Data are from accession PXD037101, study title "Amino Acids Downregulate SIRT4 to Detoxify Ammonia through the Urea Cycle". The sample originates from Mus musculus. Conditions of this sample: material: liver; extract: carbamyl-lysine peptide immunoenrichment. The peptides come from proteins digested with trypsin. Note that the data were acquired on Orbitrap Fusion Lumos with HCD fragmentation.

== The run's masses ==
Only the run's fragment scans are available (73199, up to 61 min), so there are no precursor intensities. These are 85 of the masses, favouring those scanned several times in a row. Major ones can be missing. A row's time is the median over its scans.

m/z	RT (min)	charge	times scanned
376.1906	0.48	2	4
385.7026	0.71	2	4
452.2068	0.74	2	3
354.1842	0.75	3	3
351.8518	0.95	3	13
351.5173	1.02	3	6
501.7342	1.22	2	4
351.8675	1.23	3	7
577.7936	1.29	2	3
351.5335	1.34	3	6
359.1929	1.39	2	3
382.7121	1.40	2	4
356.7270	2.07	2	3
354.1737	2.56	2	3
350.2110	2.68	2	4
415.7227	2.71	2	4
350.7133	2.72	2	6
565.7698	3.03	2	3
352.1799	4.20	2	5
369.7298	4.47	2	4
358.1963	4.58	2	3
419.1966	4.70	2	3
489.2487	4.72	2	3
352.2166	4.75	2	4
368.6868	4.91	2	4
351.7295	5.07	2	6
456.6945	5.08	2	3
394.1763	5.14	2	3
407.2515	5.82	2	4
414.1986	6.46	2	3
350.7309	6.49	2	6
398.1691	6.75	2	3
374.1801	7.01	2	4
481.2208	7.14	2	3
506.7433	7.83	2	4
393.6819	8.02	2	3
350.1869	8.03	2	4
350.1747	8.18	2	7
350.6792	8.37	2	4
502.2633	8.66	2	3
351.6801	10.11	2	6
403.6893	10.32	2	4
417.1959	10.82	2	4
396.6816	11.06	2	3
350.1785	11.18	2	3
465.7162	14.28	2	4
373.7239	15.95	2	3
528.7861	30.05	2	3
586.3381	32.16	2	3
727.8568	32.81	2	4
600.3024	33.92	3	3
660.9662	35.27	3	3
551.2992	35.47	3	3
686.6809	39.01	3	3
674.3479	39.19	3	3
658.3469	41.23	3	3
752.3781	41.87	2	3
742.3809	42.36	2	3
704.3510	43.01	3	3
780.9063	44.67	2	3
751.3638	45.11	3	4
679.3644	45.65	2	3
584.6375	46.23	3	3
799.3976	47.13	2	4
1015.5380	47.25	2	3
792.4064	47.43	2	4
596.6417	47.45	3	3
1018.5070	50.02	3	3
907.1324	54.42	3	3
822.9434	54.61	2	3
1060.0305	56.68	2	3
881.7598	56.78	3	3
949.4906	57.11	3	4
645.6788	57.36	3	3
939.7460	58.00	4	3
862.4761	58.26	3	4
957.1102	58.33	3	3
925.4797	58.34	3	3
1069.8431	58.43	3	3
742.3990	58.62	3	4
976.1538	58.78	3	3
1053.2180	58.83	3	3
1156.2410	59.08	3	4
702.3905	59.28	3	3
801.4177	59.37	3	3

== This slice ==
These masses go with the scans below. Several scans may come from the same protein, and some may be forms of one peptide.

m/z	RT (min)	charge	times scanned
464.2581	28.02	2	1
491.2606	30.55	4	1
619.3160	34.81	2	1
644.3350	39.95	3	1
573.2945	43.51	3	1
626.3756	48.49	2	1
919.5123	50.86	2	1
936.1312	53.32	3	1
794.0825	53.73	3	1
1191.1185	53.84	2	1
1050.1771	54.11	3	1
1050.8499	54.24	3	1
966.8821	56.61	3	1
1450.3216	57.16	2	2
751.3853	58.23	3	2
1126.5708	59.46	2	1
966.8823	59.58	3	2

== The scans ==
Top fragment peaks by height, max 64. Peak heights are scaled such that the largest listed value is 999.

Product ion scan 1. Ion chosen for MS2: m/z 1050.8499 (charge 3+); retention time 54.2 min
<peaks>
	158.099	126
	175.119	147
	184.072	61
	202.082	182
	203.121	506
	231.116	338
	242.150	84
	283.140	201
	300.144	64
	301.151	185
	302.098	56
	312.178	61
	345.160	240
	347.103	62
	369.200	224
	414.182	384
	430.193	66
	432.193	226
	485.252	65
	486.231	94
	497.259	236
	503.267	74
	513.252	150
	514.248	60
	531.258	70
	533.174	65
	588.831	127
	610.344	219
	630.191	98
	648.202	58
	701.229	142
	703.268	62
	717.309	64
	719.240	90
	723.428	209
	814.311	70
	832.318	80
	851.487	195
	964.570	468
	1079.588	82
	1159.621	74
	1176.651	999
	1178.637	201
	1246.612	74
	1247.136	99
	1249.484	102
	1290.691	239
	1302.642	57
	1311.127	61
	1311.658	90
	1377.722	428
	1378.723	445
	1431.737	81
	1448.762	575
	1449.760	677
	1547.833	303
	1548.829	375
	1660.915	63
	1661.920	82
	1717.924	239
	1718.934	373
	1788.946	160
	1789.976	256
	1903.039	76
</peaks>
Proposed peptides:
#1 MVNSVEGC(cam)ADDALAGLVASNPDLQLLQGHR [high, 99%]
Assignments:
y1: 175.119
int(NS-H2O): 184.072
int(NS): 202.082
a2: 203.121
b2: 231.116
int(LQ): 242.150
int(VNS-H2O): 283.140
int(VNS): 301.151
int(ADD): 302.098
y2: 312.178
b3: 345.160
int(EGC(cam)): 347.103
y3: 369.200
b4-H2O: 414.182
int(NSVE): 430.193
b4: 432.193
y4: 497.259
a5: 503.267
b5-H2O: 513.252
b5: 531.258
y10 2+: 588.831
y5: 610.344
y6: 723.428
y7: 851.487
y8: 964.570
y9: 1079.588
y10-NH3: 1159.621
y10: 1176.651
b12: 1249.484
y11: 1290.691
y12: 1377.722
y12 13C: 1378.723
y13-NH3: 1431.737
y13: 1448.762
y13 13C: 1449.760
y14: 1547.833
y14 13C: 1548.829
y15: 1660.915
y15 13C: 1661.920
y16: 1717.924
y16 13C: 1718.934

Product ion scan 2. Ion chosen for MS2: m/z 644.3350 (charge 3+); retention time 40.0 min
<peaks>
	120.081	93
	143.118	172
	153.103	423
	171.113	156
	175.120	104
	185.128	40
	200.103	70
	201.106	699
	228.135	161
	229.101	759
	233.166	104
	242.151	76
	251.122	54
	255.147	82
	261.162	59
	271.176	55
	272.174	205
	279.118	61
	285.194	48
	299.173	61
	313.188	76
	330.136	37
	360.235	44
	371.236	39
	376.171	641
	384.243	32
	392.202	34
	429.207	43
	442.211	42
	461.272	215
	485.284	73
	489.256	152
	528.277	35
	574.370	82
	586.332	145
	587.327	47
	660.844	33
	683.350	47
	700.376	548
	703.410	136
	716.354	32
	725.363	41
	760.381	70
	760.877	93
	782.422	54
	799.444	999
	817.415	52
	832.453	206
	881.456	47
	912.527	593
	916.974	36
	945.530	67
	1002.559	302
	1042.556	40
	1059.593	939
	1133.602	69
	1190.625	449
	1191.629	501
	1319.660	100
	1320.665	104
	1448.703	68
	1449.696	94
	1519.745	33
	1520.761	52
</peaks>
Proposed peptides:
#1 VAGALAEEGMGLEEITK(cam)R [fairly high, 90%]
Assignments:
a2: 143.118
b2-H2O: 153.103
b2: 171.113
y1: 175.120
int(AGA): 200.103
b3: 228.135
int(GAL): 242.151
a4: 271.176
b4: 299.173
int(AGAL): 313.188
y2: 360.235
y4: 574.370
y5: 703.410
y13 2+: 760.381
y13 2+ 13C: 760.877
y6: 832.453
y7: 945.530
y8: 1002.559
y9: 1133.602
y10: 1190.625
y10 13C: 1191.629
y11: 1319.660
y11 13C: 1320.665
y12: 1448.703
y12 13C: 1449.696
y13: 1519.745
y13 13C: 1520.761

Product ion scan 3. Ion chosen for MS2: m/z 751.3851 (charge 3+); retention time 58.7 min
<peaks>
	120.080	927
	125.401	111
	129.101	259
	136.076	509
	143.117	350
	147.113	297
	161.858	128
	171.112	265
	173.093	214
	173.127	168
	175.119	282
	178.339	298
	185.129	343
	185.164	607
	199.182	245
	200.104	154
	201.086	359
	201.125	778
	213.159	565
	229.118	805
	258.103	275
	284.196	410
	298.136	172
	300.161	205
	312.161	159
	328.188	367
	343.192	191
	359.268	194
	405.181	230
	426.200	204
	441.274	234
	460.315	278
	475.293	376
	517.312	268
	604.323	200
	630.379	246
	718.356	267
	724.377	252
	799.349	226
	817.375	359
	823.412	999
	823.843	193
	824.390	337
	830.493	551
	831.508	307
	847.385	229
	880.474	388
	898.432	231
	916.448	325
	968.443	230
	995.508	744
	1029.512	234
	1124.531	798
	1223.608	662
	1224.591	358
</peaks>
Proposed peptides:
#1 AEGISVEMVIVEDDSAFTVLK [high, 99%]
Assignments:
imm. F: 120.080
y1-H2O: 129.101
y1: 147.113
a2: 173.093
b2: 201.086
b3: 258.103
y3: 359.268
y4: 460.315
b8: 817.375
y8: 880.474
b9-H2O: 898.432
b9: 916.448
y9: 995.508
b10: 1029.512
y10: 1124.531
y11: 1223.608

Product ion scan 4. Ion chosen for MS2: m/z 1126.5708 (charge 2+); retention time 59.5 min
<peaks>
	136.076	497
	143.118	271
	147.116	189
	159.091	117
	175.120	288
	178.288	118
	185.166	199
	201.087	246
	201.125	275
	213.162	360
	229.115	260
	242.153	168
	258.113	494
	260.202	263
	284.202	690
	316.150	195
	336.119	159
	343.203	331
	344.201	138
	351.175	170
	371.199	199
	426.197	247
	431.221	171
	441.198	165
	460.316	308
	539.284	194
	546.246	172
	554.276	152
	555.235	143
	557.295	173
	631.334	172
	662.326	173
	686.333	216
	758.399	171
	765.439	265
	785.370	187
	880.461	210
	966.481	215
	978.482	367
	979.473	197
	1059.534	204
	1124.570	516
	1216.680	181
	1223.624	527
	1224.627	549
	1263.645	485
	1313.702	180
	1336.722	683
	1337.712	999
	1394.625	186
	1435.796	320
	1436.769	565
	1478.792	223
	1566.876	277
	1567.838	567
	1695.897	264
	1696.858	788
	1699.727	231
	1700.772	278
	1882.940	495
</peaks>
The same neutral mass as scan 3, at another charge. Recurring here: scan 3's b2, y1, y4, y8 and y11.
Proposed peptides:
#1 AEGISVEMVIVEDDSAFTVLK [high, 99%]
Assignments:
y1: 147.116
b2: 201.087
b3: 258.113
y2: 260.202
int(SVE): 316.150
a4: 343.203
int(MVI): 344.201
b4: 371.199
y4: 460.316
b6-H2O: 539.284
y10-NH3 2+: 554.276
b6: 557.295
b7: 686.333
y7: 765.439
y8: 880.461
y9-NH3: 978.482
y10: 1124.570
y11: 1223.624
y11 13C: 1224.627
y12: 1336.722
y13: 1435.796

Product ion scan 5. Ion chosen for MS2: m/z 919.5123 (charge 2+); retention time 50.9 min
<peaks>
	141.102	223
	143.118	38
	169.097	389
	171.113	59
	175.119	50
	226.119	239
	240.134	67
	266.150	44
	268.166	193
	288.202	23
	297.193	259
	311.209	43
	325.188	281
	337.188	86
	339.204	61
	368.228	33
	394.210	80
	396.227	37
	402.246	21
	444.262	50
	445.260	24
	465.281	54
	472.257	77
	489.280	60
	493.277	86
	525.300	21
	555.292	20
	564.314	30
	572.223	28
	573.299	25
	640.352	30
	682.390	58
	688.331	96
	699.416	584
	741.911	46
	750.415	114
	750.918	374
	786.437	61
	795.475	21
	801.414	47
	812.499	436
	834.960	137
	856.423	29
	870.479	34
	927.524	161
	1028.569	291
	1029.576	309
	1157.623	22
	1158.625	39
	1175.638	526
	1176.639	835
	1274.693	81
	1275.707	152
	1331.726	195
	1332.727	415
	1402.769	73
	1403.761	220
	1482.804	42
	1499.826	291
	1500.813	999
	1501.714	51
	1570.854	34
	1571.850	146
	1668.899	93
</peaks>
Proposed peptides:
#1 VAPAPAGVFTDIPISNIR [high, 99%]
Assignments:
a2: 143.118
b2: 171.113
y1: 175.119
int(PAG): 226.119
int(APA): 240.134
int(PAP): 266.150
b3: 268.166
y2: 288.202
a4: 311.209
int(PAGV): 325.188
int(APAP): 337.188
b4: 339.204
int(PAPAG): 394.210
y3: 402.246
y4-NH3: 472.257
y4: 489.280
int(PAPAGV): 493.277
int(PISNI): 525.300
b7: 564.314
int(PAGVFT): 573.299
y6-NH3: 682.390
y6: 699.416
y14-NH3 2+: 741.911
y14 2+: 750.415
y7-NH3: 795.475
y7: 812.499
y8: 927.524
y9: 1028.569
y9 13C: 1029.576
y10-H2O: 1157.623
y10-NH3: 1158.625
y10: 1175.638
y11: 1274.693
y12: 1331.726
y13: 1402.769
y14-NH3: 1482.804
y14: 1499.826
y15: 1570.854

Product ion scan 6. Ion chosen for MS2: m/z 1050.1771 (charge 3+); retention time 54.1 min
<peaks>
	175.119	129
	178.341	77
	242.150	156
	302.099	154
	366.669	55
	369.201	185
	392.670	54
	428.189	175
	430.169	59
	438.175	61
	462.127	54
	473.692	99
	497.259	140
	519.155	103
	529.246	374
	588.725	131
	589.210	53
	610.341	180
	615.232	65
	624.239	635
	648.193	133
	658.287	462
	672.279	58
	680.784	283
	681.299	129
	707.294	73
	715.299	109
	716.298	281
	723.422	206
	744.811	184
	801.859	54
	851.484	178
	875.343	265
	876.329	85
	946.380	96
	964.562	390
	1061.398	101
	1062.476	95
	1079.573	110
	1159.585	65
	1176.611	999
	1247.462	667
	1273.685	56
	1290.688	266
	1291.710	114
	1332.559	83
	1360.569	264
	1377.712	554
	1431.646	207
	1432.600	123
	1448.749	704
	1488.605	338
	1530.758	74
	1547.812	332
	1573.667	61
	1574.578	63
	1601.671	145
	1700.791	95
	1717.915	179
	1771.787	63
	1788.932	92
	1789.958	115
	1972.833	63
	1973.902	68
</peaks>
Proposed peptides:
#1 M(ox)VNSVE(-h2o)GC(cam)ADDALAGLVASNPDLQLLQGHR [low, 40%]
#2 M(ox)VNS(-h2o)VEGC(cam)ADDALAGLVASNPDLQLLQGHR [low, 40%]
Assignments under the best match:
y1: 175.119
int(LQ): 242.150
int(ADD): 302.099
y3: 369.201
b4-H2O: 430.169
int(C(cam)ADD): 462.127
y4: 497.259
b5-H2O: 529.246
y5: 610.341
b6: 658.287
b7: 715.299
y6: 723.422
y7: 851.484
b8: 875.343
b9: 946.380
y8: 964.562
b10: 1061.398
b12: 1247.462
y11-NH3: 1273.685
y11: 1290.688
a13: 1332.559
b13: 1360.569
y12: 1377.712
y13: 1448.749
b15: 1488.605
y14: 1547.812
b16: 1601.671
b17: 1700.791
y16: 1717.915
b18: 1771.787

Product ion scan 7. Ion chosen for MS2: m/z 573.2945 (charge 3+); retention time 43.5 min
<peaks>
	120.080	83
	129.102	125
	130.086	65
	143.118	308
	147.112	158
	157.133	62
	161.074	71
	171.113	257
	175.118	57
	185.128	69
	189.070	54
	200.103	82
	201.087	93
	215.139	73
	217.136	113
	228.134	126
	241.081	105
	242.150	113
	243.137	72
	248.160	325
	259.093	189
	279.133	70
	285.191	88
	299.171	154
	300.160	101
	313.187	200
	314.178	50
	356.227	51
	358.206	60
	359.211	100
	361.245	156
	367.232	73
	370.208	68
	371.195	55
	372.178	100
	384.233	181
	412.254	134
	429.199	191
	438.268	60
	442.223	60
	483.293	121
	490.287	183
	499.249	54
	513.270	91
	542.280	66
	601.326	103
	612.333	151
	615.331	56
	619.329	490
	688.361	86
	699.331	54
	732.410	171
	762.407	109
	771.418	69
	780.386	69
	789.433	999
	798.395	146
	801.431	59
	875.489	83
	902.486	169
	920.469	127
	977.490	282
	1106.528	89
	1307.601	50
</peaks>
Against scan 2, the neutral mass is about 213.12 Da lighter. The peaks in common include that scan's b2, b3 and b4. Moved by the same mass: that scan's y2 to 147.112 (y1 here), y4 to 361.245 (y3 here), y5 to 490.287 (y4 here), y6 to 619.329 (y5 here), y7 to 732.410 (y6 here).
Proposed peptides:
#1 VAGALAEEGMGLEEITK [high, 99%]
Assignments:
y1-H2O: 129.102
y1-NH3: 130.086
a2: 143.118
y1: 147.112
int(AL-CO): 157.133
int(GM-CO): 161.074
b2: 171.113
int(AL): 185.128
int(GM): 189.070
int(AGA): 200.103
int(AE): 201.087
int(IT): 215.139
b3: 228.134
int(EE-H2O): 241.081
int(GAL): 242.150
y2: 248.160
int(EE): 259.093
b4: 299.171
int(AGAL): 313.187
y3: 361.245
int(LEE): 372.178
b5: 412.254
int(GLEE): 429.199
b6: 483.293
y4: 490.287
y5-H2O: 601.326
b7: 612.333
y5: 619.329
y6: 732.410
y7-H2O: 771.418
b9-H2O: 780.386
y7: 789.433
b9: 798.395
y8: 920.469
y9: 977.490
y10: 1106.528

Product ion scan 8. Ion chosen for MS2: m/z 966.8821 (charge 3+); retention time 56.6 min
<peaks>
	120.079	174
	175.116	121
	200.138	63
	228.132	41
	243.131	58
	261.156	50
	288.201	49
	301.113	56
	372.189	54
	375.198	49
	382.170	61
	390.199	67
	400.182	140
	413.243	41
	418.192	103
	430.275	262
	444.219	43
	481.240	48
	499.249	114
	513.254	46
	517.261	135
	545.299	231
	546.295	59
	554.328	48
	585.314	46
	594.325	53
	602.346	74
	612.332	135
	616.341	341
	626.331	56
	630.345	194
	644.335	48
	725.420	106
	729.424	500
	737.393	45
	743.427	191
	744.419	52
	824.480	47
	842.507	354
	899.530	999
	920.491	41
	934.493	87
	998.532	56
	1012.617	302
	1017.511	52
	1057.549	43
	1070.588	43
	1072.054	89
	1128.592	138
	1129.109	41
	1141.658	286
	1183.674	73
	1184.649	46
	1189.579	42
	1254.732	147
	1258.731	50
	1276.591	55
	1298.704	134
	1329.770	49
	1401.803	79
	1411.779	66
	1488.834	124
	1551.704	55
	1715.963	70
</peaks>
Proposed peptides:
#1 SGSSVVLIVNNLGGLSFLELGIIADAAIR [high, 99%]
Assignments:
imm. F: 120.079
y1: 175.116
int(NL-CO): 200.138
int(NL): 228.132
int(LE): 243.131
y2: 288.201
b4-H2O: 301.113
a5: 390.199
b5-H2O: 400.182
y4-NH3: 413.243
b5: 418.192
y4: 430.275
b6-H2O: 499.249
b6: 517.261
y5: 545.299
a7: 602.346
b7-H2O: 612.332
y6: 616.341
b7: 630.345
b8-H2O: 725.420
y7: 729.424
b8: 743.427
b9-H2O: 824.480
b9: 842.507
y9: 899.530
y10: 1012.617
b11: 1070.588
y11: 1141.658
b12: 1183.674
y12: 1254.732
y13: 1401.803
y14: 1488.834
y17: 1715.963
Probably mixed in: LSDQTVLFQGAGEAALGIAHLVVMAMEK, charge 3, m/z 967.17; its peaks: y8 920.491, y9 1057.549, y10 1128.592, y13 1411.779

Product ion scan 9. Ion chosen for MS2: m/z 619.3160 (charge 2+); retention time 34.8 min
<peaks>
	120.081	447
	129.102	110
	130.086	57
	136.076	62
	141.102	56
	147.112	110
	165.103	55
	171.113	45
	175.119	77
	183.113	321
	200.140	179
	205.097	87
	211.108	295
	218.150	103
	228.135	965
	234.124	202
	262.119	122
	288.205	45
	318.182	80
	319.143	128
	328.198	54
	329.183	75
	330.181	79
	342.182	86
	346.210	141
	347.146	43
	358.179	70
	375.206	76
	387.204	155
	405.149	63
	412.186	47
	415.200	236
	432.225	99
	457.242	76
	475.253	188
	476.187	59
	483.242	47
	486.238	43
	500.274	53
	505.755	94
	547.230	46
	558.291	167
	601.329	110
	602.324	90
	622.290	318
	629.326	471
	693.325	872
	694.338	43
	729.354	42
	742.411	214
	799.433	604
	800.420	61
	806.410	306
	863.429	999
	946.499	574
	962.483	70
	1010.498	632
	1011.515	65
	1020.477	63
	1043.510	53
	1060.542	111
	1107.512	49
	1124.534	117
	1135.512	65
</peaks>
Proposed peptides:
#1 LNFGLAM(ox)EQAK [high, 99%]
Assignments:
imm. F: 120.081
y1-H2O: 129.102
y1-NH3: 130.086
y1: 147.112
int(GL): 171.113
a2: 200.140
int(FG): 205.097
b2-NH3: 211.108
y2: 218.150
b2: 228.135
int(NF-CO): 234.124
int(NF): 262.119
int(FGL): 318.182
int(NFG): 319.143
y3-H2O: 328.198
y3-NH3: 329.183
y3: 346.210
b3-NH3: 358.179
b3: 375.206
b4-NH3: 415.200
b4: 432.225
y4-H2O: 457.242
y4: 475.253
y9 2+: 505.755
y5-CH4SO: 558.291
y5: 622.290
y6-CH4SO: 629.326
y6: 693.325
y7-CH4SO: 742.411
y8-CH4SO: 799.433
y7: 806.410
y8: 863.429
y9-CH4SO: 946.499
y9: 1010.498
b9: 1020.477
y10-CH4SO: 1060.542
y10-NH3: 1107.512
y10: 1124.534

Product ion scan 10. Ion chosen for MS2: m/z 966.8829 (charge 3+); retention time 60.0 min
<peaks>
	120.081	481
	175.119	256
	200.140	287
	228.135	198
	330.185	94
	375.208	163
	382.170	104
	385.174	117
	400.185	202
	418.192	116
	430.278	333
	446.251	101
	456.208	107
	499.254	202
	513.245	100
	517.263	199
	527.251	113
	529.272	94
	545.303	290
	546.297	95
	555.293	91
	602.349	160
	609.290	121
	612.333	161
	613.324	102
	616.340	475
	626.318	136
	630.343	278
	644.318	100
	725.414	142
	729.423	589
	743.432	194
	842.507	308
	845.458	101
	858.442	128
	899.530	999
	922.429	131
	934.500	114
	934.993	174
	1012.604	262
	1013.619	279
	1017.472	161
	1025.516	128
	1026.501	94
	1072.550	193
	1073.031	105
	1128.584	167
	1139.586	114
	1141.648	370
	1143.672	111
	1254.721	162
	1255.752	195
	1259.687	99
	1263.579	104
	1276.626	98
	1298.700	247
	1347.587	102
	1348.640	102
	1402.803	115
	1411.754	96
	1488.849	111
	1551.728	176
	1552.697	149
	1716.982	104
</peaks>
Same precursor as scan 8, but 3 min later. Recurring here: that scan's y5, y6, y7, y9, y10, y11, y12 and y14.
Proposed peptides:
#1 SGSSVVLIVNNLGGLSFLELGIIADAAIR [high, 99%]
Assignments:
imm. F: 120.081
y1: 175.119
int(NL-CO): 200.140
int(NL): 228.135
b5-H2O: 400.185
b5: 418.192
y4: 430.278
b6-H2O: 499.254
b6: 517.263
y5: 545.303
a7: 602.349
b7-H2O: 612.333
y6: 616.340
b7: 630.343
b8-H2O: 725.414
y7: 729.423
b8: 743.432
b9: 842.507
y9: 899.530
y10: 1012.604
y11: 1141.648
y12: 1254.721
y14: 1488.849

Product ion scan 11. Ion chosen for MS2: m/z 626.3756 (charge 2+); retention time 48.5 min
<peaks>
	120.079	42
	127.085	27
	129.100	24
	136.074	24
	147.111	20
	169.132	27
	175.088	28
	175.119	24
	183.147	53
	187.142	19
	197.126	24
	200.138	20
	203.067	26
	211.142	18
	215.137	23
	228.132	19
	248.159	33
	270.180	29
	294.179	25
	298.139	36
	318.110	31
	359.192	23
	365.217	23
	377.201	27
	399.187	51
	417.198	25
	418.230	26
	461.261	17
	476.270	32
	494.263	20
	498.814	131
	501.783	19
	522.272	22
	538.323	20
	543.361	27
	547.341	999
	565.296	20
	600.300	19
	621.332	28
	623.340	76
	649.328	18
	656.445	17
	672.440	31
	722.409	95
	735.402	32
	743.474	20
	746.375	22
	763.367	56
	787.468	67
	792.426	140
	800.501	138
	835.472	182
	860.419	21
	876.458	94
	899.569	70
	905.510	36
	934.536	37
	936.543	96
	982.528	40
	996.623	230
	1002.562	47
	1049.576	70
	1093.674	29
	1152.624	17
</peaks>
Proposed peptides:
#1 ASPPVGSILAAIR [high, 99%]
Assignments:
y1: 175.119
int(PV): 197.126
a3: 228.132
int(PPV): 294.179
y10 2+: 498.814
y5: 543.361
y11 2+: 547.341
y6: 656.445
y7: 743.474
y8: 800.501
y9: 899.569
y10: 996.623
y11: 1093.674

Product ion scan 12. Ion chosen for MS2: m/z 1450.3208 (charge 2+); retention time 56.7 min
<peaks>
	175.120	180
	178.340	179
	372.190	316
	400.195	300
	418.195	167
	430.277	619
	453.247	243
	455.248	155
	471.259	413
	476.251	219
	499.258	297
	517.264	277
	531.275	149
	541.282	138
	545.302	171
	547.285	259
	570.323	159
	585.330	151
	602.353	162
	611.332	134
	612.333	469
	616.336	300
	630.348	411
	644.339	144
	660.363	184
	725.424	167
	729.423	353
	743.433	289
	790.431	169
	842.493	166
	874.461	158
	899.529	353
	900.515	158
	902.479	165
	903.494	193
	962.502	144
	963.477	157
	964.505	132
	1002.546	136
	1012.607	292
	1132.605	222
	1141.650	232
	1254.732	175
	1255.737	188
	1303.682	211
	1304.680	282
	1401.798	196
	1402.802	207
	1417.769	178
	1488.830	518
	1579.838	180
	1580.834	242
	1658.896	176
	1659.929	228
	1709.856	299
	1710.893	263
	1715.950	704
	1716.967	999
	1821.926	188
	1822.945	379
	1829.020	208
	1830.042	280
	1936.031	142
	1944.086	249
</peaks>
Proposed peptides:
#1 SGSSVVLIVNNLGGLSFLELGIIADAAIR at M+1 [fairly high, 95%]
Assignments:
y1: 175.120
b5: 418.195
y4: 430.277
b6-H2O: 499.258
b6: 517.264
y5: 545.302
b7-H2O: 612.333
y6: 616.336
b7: 630.348
b8-H2O: 725.424
y7: 729.423
b8: 743.433
b9: 842.493
y9: 899.529
y10: 1012.607
y11: 1141.650
y12: 1254.732
y12 13C: 1255.737
y13: 1401.798
y13 13C: 1402.802
y14: 1488.830
y17: 1715.950
y17 13C: 1716.967
y18: 1829.020

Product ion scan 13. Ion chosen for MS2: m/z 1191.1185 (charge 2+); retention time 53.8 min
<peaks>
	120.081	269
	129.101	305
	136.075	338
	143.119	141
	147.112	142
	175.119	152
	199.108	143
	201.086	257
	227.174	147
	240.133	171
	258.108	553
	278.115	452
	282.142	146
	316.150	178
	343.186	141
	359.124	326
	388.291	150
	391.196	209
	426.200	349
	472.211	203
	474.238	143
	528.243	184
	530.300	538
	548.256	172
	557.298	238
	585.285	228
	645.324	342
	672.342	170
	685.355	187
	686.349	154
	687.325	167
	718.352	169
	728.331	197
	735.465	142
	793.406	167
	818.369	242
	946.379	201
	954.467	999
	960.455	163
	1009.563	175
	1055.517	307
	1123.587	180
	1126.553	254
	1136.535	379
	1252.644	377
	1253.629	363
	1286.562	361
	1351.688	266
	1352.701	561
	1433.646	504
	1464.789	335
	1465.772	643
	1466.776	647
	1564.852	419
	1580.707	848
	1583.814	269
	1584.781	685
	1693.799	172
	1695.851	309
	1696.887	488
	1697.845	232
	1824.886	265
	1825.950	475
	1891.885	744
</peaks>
Proposed peptides:
#1 AEGISVEMVIVEDDSAFTVLKK at M+1 [high, 99%]
Assignments:
imm. F: 120.081
y1-H2O: 129.101
y1: 147.112
b2: 201.086
b3: 258.108
y3: 388.291
b6: 557.298
b7: 686.349
y6: 735.465
y10: 1123.587
y11: 1252.644
y12: 1351.688
y12 13C: 1352.701
y13: 1464.789

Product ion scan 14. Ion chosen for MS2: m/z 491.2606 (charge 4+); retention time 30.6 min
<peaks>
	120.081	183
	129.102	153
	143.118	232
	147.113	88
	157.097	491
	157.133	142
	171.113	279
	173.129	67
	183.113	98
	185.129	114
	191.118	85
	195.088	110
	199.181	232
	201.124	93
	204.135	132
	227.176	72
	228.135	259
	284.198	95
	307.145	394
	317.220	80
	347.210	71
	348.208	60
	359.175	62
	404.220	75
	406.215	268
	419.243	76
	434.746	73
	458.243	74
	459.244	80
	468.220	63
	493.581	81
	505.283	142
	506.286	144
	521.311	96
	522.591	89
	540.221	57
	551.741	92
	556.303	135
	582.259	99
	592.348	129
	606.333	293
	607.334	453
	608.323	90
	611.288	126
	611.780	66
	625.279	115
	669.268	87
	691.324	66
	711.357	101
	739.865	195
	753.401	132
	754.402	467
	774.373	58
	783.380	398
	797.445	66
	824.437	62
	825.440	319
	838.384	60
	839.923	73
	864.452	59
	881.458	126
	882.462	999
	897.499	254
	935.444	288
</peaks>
Proposed peptides:
#1 VALLSGGGSGHEPAHAGFIGK [high, 99%]
Assignments:
imm. F: 120.081
y1-H2O: 129.102
a2: 143.118
y1: 147.113
b2: 171.113
y2: 204.135
b3: 284.198
y3: 317.220
y16 3+: 493.581
y5: 521.311
y17 3+: 522.591
y6: 592.348
y15 2+: 711.357
y16 2+: 739.865
y17-H2O 2+: 774.373
y17 2+: 783.380
y18 2+: 839.923
y9: 897.499
Probably mixed in: VGAFTVVC(cam)K, charge 2, m/z 490.77; its peaks: b2 157.097, b3 228.135, y2 307.145, y3 406.215, y4 505.283, y5 606.333, y6 753.401, y7 824.437, y8 881.458

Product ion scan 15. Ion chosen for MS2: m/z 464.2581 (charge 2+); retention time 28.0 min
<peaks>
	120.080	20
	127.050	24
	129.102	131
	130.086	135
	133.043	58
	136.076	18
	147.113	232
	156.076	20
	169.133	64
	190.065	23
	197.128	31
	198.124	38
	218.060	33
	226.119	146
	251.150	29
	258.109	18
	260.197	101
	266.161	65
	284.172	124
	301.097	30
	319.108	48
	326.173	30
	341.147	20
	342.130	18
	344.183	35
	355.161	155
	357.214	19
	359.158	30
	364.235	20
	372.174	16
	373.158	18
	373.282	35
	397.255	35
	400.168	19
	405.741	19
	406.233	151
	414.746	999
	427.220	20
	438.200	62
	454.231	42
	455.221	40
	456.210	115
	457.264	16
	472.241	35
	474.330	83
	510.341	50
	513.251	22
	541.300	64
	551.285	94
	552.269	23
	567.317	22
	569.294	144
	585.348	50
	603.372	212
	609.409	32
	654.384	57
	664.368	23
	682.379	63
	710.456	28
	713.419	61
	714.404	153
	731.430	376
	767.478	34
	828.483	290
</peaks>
Proposed peptides:
#1 C(cam)GTVLIHK [high, 99%]
Assignments:
y1-H2O: 129.102
y1-NH3: 130.086
a1: 133.043
y1: 147.113
a2: 190.065
b2: 218.060
y2-H2O: 266.161
y2: 284.172
b3-H2O: 301.097
b3: 319.108
y3: 397.255
b4-H2O: 400.168
y4: 510.341
b5-H2O: 513.251
y5: 609.409
y6: 710.456
y7: 767.478

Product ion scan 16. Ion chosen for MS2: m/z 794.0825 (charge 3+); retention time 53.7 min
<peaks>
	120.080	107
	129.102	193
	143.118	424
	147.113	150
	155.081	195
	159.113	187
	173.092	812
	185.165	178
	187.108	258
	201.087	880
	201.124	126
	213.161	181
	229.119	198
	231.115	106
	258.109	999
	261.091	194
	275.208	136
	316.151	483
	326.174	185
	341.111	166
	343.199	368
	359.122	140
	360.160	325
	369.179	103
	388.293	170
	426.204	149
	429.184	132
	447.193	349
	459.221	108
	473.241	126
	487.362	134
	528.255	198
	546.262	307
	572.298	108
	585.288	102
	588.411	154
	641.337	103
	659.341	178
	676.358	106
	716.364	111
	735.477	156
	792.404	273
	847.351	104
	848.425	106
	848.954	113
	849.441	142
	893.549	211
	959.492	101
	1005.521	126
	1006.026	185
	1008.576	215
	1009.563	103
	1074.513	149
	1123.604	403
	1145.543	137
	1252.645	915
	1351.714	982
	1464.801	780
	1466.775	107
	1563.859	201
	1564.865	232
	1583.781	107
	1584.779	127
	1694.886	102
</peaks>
Against scan 3, this peptide measures about 128.09 Da heavier. The peaks in common include that scan's b2, b3 and y1. Moved by the same mass: scan 3's y3 to 487.362 (y4 here), y4 to 588.411 (y5 here), y8 to 1008.576 (y9 here), y9 to 1123.604 (y10 here), y10 to 1252.645 (y11 here).
Proposed peptides:
#1 AEGISVEMVIVEDDSAFTVLKK [high, 99%]
Assignments:
imm. F: 120.080
y1-H2O: 129.102
y1: 147.113
int(SV-CO): 159.113
a2: 173.092
int(VI-CO): 185.165
int(SV): 187.108
b2: 201.087
int(IS): 201.124
int(VI): 213.161
int(VE): 229.119
int(MV): 231.115
b3: 258.109
int(EM): 261.091
y2: 275.208
int(SVE): 316.151
int(VEM): 360.160
y3: 388.293
int(SVEM): 447.193
int(EMVI): 473.241
y4: 487.362
y5: 588.411
y12 2+: 676.358
y6: 735.477
y8: 893.549
y18 2+: 1005.521
y18 2+ 13C: 1006.026
y9: 1008.576
y10: 1123.604
y11: 1252.645
y12: 1351.714
y13: 1464.801
y14: 1563.859
y14 13C: 1564.865

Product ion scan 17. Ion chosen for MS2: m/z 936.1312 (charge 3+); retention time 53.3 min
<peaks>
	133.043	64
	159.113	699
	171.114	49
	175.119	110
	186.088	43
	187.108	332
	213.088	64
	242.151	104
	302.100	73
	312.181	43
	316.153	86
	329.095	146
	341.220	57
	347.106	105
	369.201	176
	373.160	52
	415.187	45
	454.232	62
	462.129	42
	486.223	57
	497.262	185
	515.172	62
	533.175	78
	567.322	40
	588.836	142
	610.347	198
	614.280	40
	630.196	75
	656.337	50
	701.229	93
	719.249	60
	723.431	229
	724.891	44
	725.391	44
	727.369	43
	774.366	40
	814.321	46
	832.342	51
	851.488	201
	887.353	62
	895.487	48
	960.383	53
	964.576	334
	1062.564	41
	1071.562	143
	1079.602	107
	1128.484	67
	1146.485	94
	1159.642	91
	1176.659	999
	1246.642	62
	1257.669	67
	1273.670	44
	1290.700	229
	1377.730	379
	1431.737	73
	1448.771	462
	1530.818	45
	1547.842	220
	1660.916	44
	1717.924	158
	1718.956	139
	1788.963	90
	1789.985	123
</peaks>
Compared with scan 1, this peptide measures about 344.16 Da lighter. Recurring here: scan 1's y9, y10, y10 2+, y11, y12, y13, y14 and y15. Moved by the same mass: scan 1's b5 to 187.108 (b2 here).
Proposed peptides:
#1 SVEGC(cam)ADDALAGLVASNPDLQLLQGHR [high, 99%]
Assignments:
imm. C(cam): 133.043
a2: 159.113
int(GL): 171.114
y1: 175.119
int(QG): 186.088
b2: 187.108
int(PD): 213.088
int(LQ): 242.151
int(ADD): 302.100
y2: 312.181
b3: 316.153
int(EGC(cam)-H2O): 329.095
int(AGLV): 341.220
int(EGC(cam)): 347.106
y3: 369.201
int(DDAL): 415.187
int(PDLQ): 454.232
int(C(cam)ADD): 462.129
y4: 497.262
int(PDLQL): 567.322
y10 2+: 588.836
y5: 610.347
y6: 723.431
y13 2+: 724.891
y13 2+ 13C: 725.391
y7: 851.488
y8: 964.576
y9-NH3: 1062.564
y9: 1079.602
b12-H2O: 1128.484
b12: 1146.485
y10-NH3: 1159.642
y10: 1176.659
y11-NH3: 1273.670
y11: 1290.700
y12: 1377.730
y13-NH3: 1431.737
y13: 1448.771
y14-NH3: 1530.818
y14: 1547.842
y15: 1660.916
y17: 1788.963

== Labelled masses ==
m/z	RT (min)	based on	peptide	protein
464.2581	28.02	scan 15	C(cam)GTVLIHK	Tkfc
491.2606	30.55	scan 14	VALLSGGGSGHEPAHAGFIGK	Tkfc
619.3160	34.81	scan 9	LNFGLAM(ox)EQAK	Tkfc
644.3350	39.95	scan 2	VAGALAEEGMGLEEITK(cam)R	Tkfc
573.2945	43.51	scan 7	VAGALAEEGMGLEEITK	Tkfc
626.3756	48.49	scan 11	ASPPVGSILAAIR	Tkfc
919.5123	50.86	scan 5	VAPAPAGVFTDIPISNIR	Dlat
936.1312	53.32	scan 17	SVEGC(cam)ADDALAGLVASNPDLQLLQGHR	Tkfc
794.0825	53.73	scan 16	AEGISVEMVIVEDDSAFTVLKK	Tkfc
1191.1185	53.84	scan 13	AEGISVEMVIVEDDSAFTVLKK at M+1	Tkfc
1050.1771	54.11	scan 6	M(ox)VNSVE(-h2o)GC(cam)ADDALAGLVASNPDLQLLQGHR (site uncertain)	Tkfc
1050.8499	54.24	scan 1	MVNSVEGC(cam)ADDALAGLVASNPDLQLLQGHR	Tkfc
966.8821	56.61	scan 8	SGSSVVLIVNNLGGLSFLELGIIADAAIR	Tkfc
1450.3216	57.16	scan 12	SGSSVVLIVNNLGGLSFLELGIIADAAIR at M+1	Tkfc
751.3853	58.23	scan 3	AEGISVEMVIVEDDSAFTVLK	Tkfc
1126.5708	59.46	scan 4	AEGISVEMVIVEDDSAFTVLK	Tkfc
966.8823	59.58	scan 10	SGSSVVLIVNNLGGLSFLELGIIADAAIR	Tkfc

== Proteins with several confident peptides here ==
- Scans 1, 2, 3, 4, 6, 7, 8, 9, 10, 11, 12, 13, 14, 15, 16 and 17: 11 peptides of Triokinase/FMN cyclase (Tkfc, Q8VC30). These scans cover residues 6-35, 49-69, 82-94, 116-148, 155-180 and 258-286 of its 578 residues.